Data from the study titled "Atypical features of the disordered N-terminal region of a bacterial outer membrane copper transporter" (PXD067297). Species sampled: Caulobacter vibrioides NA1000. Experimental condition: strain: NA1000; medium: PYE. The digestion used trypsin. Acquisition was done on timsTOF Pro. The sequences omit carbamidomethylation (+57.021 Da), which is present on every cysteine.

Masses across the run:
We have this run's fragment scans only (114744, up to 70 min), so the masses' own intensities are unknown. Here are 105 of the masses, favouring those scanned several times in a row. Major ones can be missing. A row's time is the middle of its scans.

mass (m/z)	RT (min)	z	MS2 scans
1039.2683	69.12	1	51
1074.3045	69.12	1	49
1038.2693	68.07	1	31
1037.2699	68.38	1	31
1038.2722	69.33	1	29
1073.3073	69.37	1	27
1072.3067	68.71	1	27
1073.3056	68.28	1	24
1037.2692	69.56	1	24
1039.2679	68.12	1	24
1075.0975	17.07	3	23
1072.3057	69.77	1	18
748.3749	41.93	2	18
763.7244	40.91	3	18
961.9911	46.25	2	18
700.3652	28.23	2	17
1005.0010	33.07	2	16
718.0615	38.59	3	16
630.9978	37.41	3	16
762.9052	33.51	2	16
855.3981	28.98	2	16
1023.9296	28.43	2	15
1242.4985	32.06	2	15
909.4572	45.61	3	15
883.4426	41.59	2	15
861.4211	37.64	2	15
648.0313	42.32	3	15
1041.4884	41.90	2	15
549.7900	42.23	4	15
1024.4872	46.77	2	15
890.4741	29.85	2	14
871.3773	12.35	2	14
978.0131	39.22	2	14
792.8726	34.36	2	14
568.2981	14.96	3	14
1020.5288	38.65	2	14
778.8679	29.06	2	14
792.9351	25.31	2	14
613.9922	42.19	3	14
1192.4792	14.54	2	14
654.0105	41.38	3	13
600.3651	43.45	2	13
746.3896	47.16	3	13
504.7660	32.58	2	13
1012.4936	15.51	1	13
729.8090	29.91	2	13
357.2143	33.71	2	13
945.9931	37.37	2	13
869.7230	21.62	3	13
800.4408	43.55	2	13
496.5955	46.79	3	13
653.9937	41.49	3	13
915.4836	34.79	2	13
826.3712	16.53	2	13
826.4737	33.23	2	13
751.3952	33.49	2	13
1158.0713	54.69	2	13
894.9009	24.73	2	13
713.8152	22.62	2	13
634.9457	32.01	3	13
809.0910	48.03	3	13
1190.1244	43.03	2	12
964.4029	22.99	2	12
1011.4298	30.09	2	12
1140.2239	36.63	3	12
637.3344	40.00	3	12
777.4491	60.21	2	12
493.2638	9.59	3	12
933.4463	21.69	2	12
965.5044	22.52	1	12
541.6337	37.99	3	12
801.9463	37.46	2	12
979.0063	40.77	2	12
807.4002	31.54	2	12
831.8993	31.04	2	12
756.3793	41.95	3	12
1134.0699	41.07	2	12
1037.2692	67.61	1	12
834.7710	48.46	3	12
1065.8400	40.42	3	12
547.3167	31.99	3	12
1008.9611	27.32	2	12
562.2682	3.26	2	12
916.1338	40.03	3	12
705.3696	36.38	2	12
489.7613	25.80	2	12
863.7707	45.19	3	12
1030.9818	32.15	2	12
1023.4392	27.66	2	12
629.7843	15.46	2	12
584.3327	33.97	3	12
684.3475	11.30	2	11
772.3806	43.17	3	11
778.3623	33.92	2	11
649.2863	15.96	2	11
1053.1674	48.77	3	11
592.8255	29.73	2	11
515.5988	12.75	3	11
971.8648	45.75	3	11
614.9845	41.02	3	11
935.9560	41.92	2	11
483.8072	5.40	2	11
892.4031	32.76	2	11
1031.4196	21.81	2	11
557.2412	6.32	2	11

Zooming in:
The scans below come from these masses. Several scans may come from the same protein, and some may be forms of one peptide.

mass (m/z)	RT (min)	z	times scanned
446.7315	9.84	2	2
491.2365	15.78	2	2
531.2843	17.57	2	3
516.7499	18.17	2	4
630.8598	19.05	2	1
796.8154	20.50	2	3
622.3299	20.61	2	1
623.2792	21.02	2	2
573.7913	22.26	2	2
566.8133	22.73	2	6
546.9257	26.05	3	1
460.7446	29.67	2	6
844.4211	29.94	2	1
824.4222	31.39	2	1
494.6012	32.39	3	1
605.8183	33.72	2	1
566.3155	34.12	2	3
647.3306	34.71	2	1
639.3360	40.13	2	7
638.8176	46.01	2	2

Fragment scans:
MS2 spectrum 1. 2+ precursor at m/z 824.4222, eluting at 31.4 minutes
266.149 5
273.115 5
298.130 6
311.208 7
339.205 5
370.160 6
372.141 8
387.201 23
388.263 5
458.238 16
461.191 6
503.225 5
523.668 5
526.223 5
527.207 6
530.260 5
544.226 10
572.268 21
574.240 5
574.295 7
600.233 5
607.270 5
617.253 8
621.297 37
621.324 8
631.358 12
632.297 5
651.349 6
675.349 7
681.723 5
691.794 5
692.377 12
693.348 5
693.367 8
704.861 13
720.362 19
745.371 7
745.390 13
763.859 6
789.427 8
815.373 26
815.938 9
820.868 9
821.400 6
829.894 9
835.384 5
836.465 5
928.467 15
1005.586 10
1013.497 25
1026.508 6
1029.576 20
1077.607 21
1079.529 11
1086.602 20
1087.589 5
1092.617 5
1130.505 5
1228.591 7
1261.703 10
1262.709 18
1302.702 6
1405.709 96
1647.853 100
Peptide: SASTSQGPVLVYAPDR, probability 99%
From: ADP-heptose:LPS heptosyltransferase (CCNA_03416, A0A0H3CD77)
What each peak is:
387.201,y3
458.238,y4
621.297,y5
651.349,y12^2+
720.362,y6
745.390,y14^2+
928.467,b10
1029.576,y9
1086.602,y10
Probable co-eluting peptide: AGLPPANAPNLTPEER/2 at m/z 823.93, with b4 339.205, y4 530.260, b8 692.377, b9 789.427, y13 1405.709

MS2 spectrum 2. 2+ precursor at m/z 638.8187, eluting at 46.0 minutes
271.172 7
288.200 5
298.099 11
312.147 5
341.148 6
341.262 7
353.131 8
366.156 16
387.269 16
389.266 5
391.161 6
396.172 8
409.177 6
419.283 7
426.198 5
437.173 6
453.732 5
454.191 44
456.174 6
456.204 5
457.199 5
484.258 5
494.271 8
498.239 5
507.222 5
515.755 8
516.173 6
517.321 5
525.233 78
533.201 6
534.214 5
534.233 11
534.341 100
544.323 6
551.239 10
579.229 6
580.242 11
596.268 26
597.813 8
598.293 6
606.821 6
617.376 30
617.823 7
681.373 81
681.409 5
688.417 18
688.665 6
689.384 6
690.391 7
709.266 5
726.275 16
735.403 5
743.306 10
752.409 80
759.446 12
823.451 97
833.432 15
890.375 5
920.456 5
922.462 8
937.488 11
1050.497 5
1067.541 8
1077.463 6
Peptide: [-17.0265]-QVENAAM[+15.9949]FVLR, probability 99%
From: Ribosome hibernation promoting factor (hpf, A0A0H3CE34)
What each peak is:
271.172,y2-NH3
288.200,y2
387.269,y3
426.198,a4
437.173,b4-NH3
454.191,b4
507.222,b5-H2O
517.321,y4-NH3
525.233,b5
534.341,y4
596.268,b6
606.821,precursor-CH4SO^2+
617.376,y5-CH4SO
681.373,y5
688.417,y6-CH4SO
726.275,b7-NH3
743.306,b7
752.409,y6
759.446,y7-CH4SO
823.451,y7
890.375,b8
920.456,y8-NH3
937.488,y8

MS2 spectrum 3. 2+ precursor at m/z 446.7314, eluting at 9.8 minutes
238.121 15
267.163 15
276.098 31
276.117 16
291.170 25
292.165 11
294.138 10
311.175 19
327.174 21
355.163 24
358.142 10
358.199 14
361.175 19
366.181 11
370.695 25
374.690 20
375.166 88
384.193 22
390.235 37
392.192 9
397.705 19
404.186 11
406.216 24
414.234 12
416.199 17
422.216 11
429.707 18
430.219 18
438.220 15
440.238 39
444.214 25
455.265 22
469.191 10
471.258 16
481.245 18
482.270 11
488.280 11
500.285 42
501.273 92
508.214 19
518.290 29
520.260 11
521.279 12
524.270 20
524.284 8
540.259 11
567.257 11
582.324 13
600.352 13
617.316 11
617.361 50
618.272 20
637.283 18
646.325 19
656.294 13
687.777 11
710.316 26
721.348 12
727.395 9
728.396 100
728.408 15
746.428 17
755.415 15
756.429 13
Peptide: M[+15.9949]QVQVSGK, probability 98%
From: Ribosome hibernation promoting factor (hpf, A0A0H3CE34)
What each peak is:
276.098,b2
291.170,y3
358.142,b3-NH3
375.166,b3
390.235,y4
414.234,int VQVS
438.220,precursor-NH3^2+
500.285,y5-H2O
501.273,y5-NH3
518.290,y5
617.361,y6
727.395,y7-H2O
728.396,y7-NH3

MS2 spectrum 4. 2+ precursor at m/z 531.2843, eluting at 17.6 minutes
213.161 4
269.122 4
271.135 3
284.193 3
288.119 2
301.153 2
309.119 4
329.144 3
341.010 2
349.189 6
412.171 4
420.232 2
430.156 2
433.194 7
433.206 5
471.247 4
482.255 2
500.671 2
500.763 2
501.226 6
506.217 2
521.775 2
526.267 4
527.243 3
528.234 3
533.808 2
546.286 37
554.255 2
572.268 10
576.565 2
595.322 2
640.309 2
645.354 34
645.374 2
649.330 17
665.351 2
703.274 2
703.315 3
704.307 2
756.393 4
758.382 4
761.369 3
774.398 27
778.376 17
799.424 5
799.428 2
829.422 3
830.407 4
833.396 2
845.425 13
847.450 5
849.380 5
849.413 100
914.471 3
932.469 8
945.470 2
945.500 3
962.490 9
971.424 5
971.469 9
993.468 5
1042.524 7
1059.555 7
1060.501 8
Peptide: VIAETQAAMK, probability 99%
From: Ribosome hibernation promoting factor (hpf, A0A0H3CE34)
What each peak is:
213.161,b2
284.193,b3
349.189,y3
420.232,y4
649.330,y6
778.376,y7
849.413,y8
945.470,y9-NH3
962.490,y9

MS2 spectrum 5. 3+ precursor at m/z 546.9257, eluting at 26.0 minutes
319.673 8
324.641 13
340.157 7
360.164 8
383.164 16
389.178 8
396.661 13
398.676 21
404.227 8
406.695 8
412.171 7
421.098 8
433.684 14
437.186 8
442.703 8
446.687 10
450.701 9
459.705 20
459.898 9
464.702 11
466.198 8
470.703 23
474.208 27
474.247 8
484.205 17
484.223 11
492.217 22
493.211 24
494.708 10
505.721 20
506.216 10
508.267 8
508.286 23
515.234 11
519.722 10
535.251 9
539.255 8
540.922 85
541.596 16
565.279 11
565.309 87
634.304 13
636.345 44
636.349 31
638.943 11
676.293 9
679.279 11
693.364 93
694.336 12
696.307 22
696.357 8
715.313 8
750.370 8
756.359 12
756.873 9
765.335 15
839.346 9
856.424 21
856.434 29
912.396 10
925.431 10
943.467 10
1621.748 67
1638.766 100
Peptide: EDKHWSYGAGSFVR, probability 99%
From: M16 family peptidase (CCNA_02661, A0A0H3CB39)
What each peak is:
383.164,b6-H2O^2+
404.227,y3-NH3
464.702,b7-H2O^2+
492.217,b4-H2O
493.211,b4-NH3
508.286,y4
540.922,precursor-H2O^3+
565.279,y10^2+
565.309,y5
636.345,y6
679.279,b5-NH3
693.364,y7
696.307,b5
765.335,b6-H2O
856.434,y8
943.467,y9
1638.766,precursor

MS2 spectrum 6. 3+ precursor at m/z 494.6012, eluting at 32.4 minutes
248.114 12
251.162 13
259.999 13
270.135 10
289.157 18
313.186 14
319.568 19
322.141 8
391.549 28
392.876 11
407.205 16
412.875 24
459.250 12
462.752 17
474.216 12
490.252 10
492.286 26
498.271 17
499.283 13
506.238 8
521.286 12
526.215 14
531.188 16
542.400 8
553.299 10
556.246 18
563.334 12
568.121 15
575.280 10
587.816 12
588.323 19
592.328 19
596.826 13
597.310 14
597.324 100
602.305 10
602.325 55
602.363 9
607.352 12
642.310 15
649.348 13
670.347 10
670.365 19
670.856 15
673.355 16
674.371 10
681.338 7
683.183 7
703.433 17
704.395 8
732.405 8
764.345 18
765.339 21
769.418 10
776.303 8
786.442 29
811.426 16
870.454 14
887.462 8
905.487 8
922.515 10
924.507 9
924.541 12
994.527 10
Peptide: AAFPTAHLAIAENR, probability 99%
From: Glycosyltransferase family 99 protein WbsX (CCNA_00669, A0A0H3C4C1)
What each peak is:
289.157,y2
407.205,int PTAH
587.816,y11-H2O^2+
588.323,b12-H2O^2+
596.826,y11^2+
597.324,b12^2+
602.325,y5
670.365,y12^2+
673.355,y6
769.418,y7-NH3
786.442,y7
905.487,y8-H2O
994.527,y9

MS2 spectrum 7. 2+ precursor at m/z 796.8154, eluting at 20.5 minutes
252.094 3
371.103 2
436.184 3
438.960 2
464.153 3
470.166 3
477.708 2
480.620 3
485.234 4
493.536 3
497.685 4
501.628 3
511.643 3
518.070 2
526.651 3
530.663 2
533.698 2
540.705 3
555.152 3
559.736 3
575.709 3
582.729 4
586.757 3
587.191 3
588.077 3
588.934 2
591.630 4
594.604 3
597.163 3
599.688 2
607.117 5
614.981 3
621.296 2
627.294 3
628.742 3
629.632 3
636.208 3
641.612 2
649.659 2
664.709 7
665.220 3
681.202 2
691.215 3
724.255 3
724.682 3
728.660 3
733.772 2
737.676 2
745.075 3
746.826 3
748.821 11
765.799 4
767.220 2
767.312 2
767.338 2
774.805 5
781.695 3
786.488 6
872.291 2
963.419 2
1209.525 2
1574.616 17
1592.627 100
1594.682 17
Peptide: no confident match

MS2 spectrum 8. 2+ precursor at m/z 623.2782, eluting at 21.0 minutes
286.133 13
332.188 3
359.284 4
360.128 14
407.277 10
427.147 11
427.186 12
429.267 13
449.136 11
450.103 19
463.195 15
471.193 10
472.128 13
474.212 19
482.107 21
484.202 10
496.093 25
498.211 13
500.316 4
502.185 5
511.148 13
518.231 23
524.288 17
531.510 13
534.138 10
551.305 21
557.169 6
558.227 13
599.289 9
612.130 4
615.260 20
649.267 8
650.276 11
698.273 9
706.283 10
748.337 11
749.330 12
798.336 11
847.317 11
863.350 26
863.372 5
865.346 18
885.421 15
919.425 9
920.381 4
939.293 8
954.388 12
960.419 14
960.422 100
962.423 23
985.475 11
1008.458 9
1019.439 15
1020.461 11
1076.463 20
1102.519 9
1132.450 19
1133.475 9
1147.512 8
Peptide: IGDPDVMDNNR, probability 90%
From: Glycosyltransferase family 99 protein WbsX (CCNA_00669, A0A0H3C4C1)
What each peak is:
498.211,b5
518.231,y4
558.227,y10-NH3^2+
649.267,y5
748.337,y6
863.372,y7
960.419,y8
1132.450,y10

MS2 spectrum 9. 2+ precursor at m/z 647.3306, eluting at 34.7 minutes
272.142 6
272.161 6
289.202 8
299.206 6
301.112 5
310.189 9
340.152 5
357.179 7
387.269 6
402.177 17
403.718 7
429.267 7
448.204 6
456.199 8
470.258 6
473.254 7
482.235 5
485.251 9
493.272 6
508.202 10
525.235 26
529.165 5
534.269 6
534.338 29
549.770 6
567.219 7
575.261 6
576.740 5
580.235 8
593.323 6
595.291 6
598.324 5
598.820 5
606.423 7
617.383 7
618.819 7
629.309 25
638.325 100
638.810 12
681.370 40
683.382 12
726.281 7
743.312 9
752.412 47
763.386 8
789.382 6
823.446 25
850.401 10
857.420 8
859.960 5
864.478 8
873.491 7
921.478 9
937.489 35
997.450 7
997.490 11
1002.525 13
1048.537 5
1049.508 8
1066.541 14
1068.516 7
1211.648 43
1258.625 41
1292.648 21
Relative to scan 2, this peptide measures about 17.02 Da heavier. The peaks in common include that scan's y3, y4, y5, y6, y7 and y8.
Peptide: QVENAAM[+15.9949]FVLR, probability 99%
From: Ribosome hibernation promoting factor (hpf, A0A0H3CE34)
What each peak is:
340.152,b3-NH3
357.179,b3
387.269,y3
403.718,y7-NH3^2+
525.235,b5-NH3
534.338,y4
595.291,b6-H2O
638.325,precursor-H2O^2+
638.810,precursor-NH3^2+
681.370,y5
743.312,b7-NH3
752.412,y6
823.446,y7
873.491,y8-CH4SO
937.489,y8
1048.537,y9-H2O
1049.508,y9-NH3
1066.541,y9

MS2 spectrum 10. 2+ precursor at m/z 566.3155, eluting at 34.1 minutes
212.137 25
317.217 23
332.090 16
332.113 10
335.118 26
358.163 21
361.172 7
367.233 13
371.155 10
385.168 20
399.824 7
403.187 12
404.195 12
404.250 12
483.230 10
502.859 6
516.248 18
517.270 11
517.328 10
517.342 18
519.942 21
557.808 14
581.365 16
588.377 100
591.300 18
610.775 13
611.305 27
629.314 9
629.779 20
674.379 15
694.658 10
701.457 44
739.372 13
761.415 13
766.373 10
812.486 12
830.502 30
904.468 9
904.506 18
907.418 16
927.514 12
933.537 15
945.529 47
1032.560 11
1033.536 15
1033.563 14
Peptide: VSDEIALSIGK, probability 99%
From: Ribosome hibernation promoting factor (hpf, A0A0H3CE34)
What each peak is:
317.217,y3
358.163,int DEI
404.250,y4
517.328,y5
557.808,precursor-NH3^2+
588.377,y6
701.457,y7
812.486,y8-H2O
830.502,y8
927.514,y9-H2O
945.529,y9
1032.560,y10

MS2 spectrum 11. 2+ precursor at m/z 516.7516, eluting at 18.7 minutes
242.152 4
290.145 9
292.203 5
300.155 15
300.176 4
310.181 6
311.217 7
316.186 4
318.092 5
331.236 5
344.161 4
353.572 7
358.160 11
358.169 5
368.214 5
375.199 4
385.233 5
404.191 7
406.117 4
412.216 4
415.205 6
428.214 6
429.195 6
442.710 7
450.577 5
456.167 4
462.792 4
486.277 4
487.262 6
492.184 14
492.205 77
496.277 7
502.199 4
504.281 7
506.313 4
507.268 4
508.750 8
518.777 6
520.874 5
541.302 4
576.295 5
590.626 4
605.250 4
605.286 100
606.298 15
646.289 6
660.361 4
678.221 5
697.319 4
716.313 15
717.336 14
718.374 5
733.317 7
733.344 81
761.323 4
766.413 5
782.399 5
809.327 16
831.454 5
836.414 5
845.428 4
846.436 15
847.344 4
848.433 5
Peptide: GEIQISDDR, probability 99%
From: FliN family protein (CCNA_02257, A0A0H3CBL7)
What each peak is:
242.152,int IQ
290.145,y2
300.155,b3
318.092,int SDD
358.169,y6-H2O^2+
415.205,y7-NH3^2+
428.214,b4
492.205,y4
541.302,b5
605.286,y5
716.313,y6-NH3
733.344,y6
846.436,y7

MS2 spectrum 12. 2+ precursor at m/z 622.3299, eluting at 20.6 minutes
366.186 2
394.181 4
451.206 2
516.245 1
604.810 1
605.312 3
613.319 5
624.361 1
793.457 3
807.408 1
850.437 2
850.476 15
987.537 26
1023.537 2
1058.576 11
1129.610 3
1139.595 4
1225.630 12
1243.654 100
Peptide: NAAHGGISVVYR, probability 65%; alternatively NAAHGGLSVVYR, probability 30%
I/L variants: identical fragment masses.
From: Ribosome hibernation promoting factor (hpf, A0A0H3CE34)
What each peak is under the best match:
366.186,a4
394.181,b4
451.206,b5
613.319,precursor-H2O^2+
793.457,y7
807.408,b9
850.476,y8
987.537,y9
1058.576,y10
1129.610,y11
1243.654,precursor

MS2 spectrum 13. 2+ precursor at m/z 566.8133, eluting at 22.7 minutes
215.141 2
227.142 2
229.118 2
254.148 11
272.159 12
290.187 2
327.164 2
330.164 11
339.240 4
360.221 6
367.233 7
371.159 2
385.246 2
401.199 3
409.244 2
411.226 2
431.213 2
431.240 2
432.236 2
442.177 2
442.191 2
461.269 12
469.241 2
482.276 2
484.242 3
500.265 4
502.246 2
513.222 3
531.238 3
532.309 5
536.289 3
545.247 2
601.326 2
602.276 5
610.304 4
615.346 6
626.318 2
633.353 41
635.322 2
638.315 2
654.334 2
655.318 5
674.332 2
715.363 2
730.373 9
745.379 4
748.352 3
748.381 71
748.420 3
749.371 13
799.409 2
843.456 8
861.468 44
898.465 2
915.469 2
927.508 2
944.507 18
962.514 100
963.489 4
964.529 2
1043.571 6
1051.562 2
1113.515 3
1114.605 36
Peptide: AVTLDTATAAAK, probability 99%
From: M16 family peptidase (CCNA_02661, A0A0H3CB39)
What each peak is:
215.141,int TL
229.118,int LD
254.148,b3-H2O
272.159,b3
330.164,int TLD
360.221,y4
367.233,b4-H2O
385.246,b4
401.199,int LDTA
431.213,int TLDT
431.240,y9^2+
461.269,y5
500.265,b5
532.309,y6
601.326,b6
615.346,y7-H2O
633.353,y7
654.334,b7-H2O
730.373,y8-H2O
748.381,y8
843.456,y9-H2O
861.468,y9
915.469,b10
944.507,y10-H2O
962.514,y10
1043.571,y11-H2O

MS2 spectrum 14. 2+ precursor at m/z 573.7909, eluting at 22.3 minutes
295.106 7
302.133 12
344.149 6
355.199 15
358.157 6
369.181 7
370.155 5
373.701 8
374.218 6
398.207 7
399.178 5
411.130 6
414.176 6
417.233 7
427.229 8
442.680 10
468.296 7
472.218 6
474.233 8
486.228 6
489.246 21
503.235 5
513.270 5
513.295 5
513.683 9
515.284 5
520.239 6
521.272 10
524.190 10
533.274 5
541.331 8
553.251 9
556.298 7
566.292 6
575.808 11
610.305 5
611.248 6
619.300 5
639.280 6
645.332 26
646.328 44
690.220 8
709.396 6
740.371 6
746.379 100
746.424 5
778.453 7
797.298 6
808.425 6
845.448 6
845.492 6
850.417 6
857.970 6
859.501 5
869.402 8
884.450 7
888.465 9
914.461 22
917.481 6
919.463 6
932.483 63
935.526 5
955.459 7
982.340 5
Peptide: DVSVTGVDAAGR, probability 99%
From: Glycosyltransferase family 99 protein WbsX (CCNA_00669, A0A0H3C4C1)
What each peak is:
302.133,b3
374.218,y4
472.218,y5-NH3
489.246,y5
645.332,y7
746.379,y8
845.448,y9
914.461,y10-H2O
932.483,y10

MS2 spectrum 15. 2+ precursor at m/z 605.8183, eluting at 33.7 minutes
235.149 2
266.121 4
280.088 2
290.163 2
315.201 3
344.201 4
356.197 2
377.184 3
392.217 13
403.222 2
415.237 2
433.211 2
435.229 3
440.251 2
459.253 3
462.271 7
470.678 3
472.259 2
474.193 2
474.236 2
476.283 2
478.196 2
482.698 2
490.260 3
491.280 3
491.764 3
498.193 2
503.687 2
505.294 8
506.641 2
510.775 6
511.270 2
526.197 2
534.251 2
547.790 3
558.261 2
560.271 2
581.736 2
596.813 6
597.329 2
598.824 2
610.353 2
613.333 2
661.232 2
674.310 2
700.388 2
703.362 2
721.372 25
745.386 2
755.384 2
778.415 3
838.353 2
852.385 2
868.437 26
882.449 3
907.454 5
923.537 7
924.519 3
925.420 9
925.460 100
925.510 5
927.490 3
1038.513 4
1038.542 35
Peptide: TAIGFDTLSASK, probability 99%
From: DUF1640 domain-containing protein (CCNA_02554, A0A0H3CA28)
What each peak is:
392.217,y4
462.271,a5
472.259,b5-H2O
490.260,b5
505.294,y5
510.775,y10-H2O^2+
511.270,y10-NH3^2+
596.813,precursor-H2O^2+
703.362,y7-H2O
721.372,y7
868.437,y8
907.454,y9-H2O
925.460,y9
1038.542,y10

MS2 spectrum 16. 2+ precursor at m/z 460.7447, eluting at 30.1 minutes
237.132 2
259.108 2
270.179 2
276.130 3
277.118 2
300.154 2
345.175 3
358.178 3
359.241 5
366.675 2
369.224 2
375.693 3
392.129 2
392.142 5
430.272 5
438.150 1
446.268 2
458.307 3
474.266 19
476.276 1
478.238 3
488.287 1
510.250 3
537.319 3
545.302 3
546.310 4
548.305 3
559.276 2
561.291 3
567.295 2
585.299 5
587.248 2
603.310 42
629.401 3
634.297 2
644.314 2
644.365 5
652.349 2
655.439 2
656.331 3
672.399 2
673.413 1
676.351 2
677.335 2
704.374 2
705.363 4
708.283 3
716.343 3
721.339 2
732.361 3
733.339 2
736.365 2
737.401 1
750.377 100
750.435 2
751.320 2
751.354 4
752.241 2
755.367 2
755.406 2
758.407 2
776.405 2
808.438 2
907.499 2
Peptide: AVFEDLAR, probability 99%
From: Glycosyltransferase family 99 protein WbsX (CCNA_00669, A0A0H3C4C1)
What each peak is:
259.108,int FE-H2O
277.118,int FE
300.154,int DLA
359.241,y3
375.693,y6^2+
392.142,int FED
474.266,y4
585.299,y5-H2O
603.310,y5
732.361,y6-H2O
750.377,y6

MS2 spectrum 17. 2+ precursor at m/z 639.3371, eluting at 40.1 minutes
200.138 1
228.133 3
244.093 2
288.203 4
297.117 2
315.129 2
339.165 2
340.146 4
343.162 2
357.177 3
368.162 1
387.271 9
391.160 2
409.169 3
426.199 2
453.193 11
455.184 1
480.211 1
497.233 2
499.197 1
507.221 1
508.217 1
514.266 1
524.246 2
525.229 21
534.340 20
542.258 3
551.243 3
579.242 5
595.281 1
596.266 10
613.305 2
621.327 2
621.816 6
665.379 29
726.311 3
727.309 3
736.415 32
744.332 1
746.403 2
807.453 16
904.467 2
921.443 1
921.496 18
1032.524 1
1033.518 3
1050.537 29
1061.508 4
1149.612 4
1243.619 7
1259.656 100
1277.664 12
Relative to scan 9, this peptide measures about 15.99 Da lighter. Shared peaks include scan 9's b3, y3 and y4. Shifted by that mass: scan 9's y5 to 665.379, y6 to 736.415, y7 to 807.453, y8 to 921.496, y9 to 1050.537.
Peptide: QVENAAMFVLR, probability 99%
From: Ribosome hibernation promoting factor (hpf, A0A0H3CE34)
What each peak is:
200.138,a2
228.133,b2
244.093,int EN
288.203,y2
297.117,int ENA-H2O
315.129,int ENA
339.165,b3-H2O
340.146,b3-NH3
343.162,int VEN
357.177,b3
387.271,y3
524.246,b5-H2O
525.229,b5-NH3
534.340,y4
542.258,b5
595.281,b6-H2O
596.266,b6-NH3
665.379,y5
727.309,b7-NH3
736.415,y6
744.332,b7
807.453,y7
904.467,y8-NH3
921.496,y8
1032.524,y9-H2O
1033.518,y9-NH3
1050.537,y9
1149.612,y10
1277.664,precursor

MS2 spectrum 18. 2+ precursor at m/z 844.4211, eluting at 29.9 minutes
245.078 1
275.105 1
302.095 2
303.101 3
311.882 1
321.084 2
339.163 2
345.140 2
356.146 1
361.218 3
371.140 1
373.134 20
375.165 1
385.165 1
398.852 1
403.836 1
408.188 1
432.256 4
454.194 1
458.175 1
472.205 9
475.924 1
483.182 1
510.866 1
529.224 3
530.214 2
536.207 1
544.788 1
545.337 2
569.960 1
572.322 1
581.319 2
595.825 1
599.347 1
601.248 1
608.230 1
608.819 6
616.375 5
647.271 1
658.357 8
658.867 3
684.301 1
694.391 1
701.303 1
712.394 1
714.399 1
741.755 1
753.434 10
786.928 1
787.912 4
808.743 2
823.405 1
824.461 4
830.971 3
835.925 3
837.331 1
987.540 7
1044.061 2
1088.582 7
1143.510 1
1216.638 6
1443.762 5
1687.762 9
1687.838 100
Peptide: DEGAVGATYAHAIAVSR, probability 99%
From: Glycosyltransferase family 99 protein WbsX (CCNA_00669, A0A0H3C4C1)
What each peak is:
245.078,b2
302.095,b3
345.140,a4
361.218,y3
373.134,b4
432.256,y4
454.194,b5-H2O
472.205,b5
529.224,b6
544.788,y10^2+
545.337,y5
599.347,y6-NH3
608.819,y12^2+
616.375,y6
658.357,y13^2+
701.303,b8
753.434,y7
824.461,y8
987.540,y9
1088.582,y10
1143.510,b12
1216.638,y12
1443.762,y15
1687.838,precursor

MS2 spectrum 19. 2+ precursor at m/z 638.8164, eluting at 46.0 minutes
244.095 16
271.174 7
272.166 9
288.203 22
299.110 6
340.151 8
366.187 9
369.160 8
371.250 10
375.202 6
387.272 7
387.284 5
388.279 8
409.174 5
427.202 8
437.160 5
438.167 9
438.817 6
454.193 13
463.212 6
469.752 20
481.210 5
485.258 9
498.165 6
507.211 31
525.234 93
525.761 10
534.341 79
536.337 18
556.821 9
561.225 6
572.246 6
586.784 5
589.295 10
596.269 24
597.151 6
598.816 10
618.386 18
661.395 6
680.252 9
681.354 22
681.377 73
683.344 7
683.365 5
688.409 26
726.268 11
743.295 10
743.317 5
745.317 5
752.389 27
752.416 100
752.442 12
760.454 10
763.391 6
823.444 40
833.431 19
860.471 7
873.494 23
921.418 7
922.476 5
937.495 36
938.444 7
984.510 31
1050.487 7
Same precursor as scan 2 and at about the same time. The peaks in common include that scan's b7, y2, y3, y4, y5, y6, y7 and y8.
Peptide: [-17.0265]-QVENAAM[+15.9949]FVLR, probability 90%
From: Ribosome hibernation promoting factor (hpf, A0A0H3CE34)
What each peak is:
244.095,int EN
271.174,y2-NH3
288.203,y2
340.151,b3
387.272,y3
454.193,b4
525.234,b5
534.341,y4
596.269,b6
681.377,y5
743.295,b7
752.416,y6
823.444,y7
873.494,y8-CH4SO
937.495,y8

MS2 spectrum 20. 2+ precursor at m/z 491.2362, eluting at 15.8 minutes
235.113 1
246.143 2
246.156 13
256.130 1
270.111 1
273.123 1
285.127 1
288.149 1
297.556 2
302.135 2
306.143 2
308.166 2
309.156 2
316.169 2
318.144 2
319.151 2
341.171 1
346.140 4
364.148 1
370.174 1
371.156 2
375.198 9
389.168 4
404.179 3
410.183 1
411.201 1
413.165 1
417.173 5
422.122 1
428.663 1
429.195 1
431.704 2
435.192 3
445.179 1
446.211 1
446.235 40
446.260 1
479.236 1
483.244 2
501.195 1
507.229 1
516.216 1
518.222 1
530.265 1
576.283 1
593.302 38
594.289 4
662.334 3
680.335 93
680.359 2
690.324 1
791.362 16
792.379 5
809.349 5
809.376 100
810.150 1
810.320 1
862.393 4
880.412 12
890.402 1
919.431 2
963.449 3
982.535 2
Peptide: TAESFAEAR, probability 99%
From: M16 family peptidase (CCNA_02661, A0A0H3CB39)
What each peak is:
246.156,y2
288.149,y5-H2O^2+
302.135,b3
306.143,int SFA
346.140,int ESF-H2O
364.148,int ESF
371.156,b4-H2O
375.198,y3
389.168,b4
431.704,y8-H2O^2+
446.235,y4
518.222,b5-H2O
576.283,y5-NH3
593.302,y5
662.334,y6-H2O
680.335,y6
791.362,y7-H2O
809.376,y7
862.393,y8-H2O
880.412,y8

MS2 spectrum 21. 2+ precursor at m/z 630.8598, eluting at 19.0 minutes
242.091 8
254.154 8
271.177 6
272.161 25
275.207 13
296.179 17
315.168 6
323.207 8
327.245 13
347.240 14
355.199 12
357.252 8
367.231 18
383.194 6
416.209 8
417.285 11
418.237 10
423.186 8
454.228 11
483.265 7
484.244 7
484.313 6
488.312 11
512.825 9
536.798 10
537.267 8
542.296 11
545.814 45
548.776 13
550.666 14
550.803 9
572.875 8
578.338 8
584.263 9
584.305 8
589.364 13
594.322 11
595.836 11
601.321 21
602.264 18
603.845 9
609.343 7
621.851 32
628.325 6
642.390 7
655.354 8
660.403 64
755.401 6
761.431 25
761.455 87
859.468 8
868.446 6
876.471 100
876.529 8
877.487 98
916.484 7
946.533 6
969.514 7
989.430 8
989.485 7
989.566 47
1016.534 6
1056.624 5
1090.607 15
Against scan 13, the neutral mass is about 128.09 Da heavier. Shared peaks include that scan's b3 and b6. Moved by the same mass: that scan's y4 to 488.312 (y5 here), y5 to 589.364 (y6 here), y6 to 660.403 (y7 here), y7 to 761.455 (y8 here), y8 to 876.471 (y9 here).
Peptide: AVTLDTATAAAKK, probability 99%
From: M16 family peptidase (CCNA_02661, A0A0H3CB39)
What each peak is:
254.154,b3-H2O
271.177,int AAK
272.161,b3
275.207,y2
315.168,int ATAA
367.231,b4-H2O
417.285,y4
488.312,y5
536.798,y11-H2O^2+
545.814,y11^2+
589.364,y6
601.321,b6
621.851,precursor-H2O^2+
642.390,y7-H2O
660.403,y7
755.401,b8-H2O
761.455,y8
859.468,y9-NH3
876.471,y9
989.566,y10
1090.607,y11

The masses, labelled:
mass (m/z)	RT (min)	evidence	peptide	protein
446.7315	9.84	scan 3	M[+15.9949]QVQVSGK	hpf
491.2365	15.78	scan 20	TAESFAEAR	M16 family peptidase (A0A0H3CB39)
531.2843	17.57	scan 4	VIAETQAAMK	hpf
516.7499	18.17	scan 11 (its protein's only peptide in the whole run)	GEIQISDDR	FliN family protein (A0A0H3CBL7) (rests on one peptide)
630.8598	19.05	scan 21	AVTLDTATAAAKK	M16 family peptidase (A0A0H3CB39)
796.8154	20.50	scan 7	not assigned	-
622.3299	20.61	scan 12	NAAHGGISVVYR (I or L uncertain)	hpf
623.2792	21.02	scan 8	IGDPDVMDNNR	Glycosyltransferase family 99 protein WbsX (A0A0H3C4C1)
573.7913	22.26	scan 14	DVSVTGVDAAGR	Glycosyltransferase family 99 protein WbsX (A0A0H3C4C1)
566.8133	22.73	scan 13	AVTLDTATAAAK	M16 family peptidase (A0A0H3CB39)
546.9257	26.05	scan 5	EDKHWSYGAGSFVR	M16 family peptidase (A0A0H3CB39)
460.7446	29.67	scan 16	AVFEDLAR	Glycosyltransferase family 99 protein WbsX (A0A0H3C4C1)
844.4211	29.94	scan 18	DEGAVGATYAHAIAVSR	Glycosyltransferase family 99 protein WbsX (A0A0H3C4C1)
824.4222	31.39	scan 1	SASTSQGPVLVYAPDR	ADP-heptose:LPS heptosyltransferase (A0A0H3CD77)
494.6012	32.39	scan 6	AAFPTAHLAIAENR	Glycosyltransferase family 99 protein WbsX (A0A0H3C4C1)
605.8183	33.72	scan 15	TAIGFDTLSASK	DUF1640 domain-containing protein (A0A0H3CA28)
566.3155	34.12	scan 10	VSDEIALSIGK	hpf
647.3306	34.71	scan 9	QVENAAM[+15.9949]FVLR	hpf
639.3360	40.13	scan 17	QVENAAMFVLR	hpf
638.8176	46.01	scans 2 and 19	[-17.0265]-QVENAAM[+15.9949]FVLR	hpf

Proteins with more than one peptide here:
- Scans 2, 3, 4, 9, 10, 12, 17 and 19: 5 peptides of Ribosome hibernation promoting factor (hpf, A0A0H3CE34). These scans cover residues 1-8, 20-30, 105-115, 141-150 and 173-184 of its 208 residues.
- Scans 5, 13, 20 and 21: 4 peptides of M16 family peptidase (CCNA_02661, A0A0H3CB39). These scans cover residues 779-792, 811-819 and 883-895 of its 935 residues.
- Scans 6, 8, 14, 16 and 18: 5 peptides of Glycosyltransferase family 99 protein WbsX (CCNA_00669, A0A0H3C4C1). These scans cover residues 13-24, 182-198, 358-365, 637-650 and 728-738 of its 818 residues.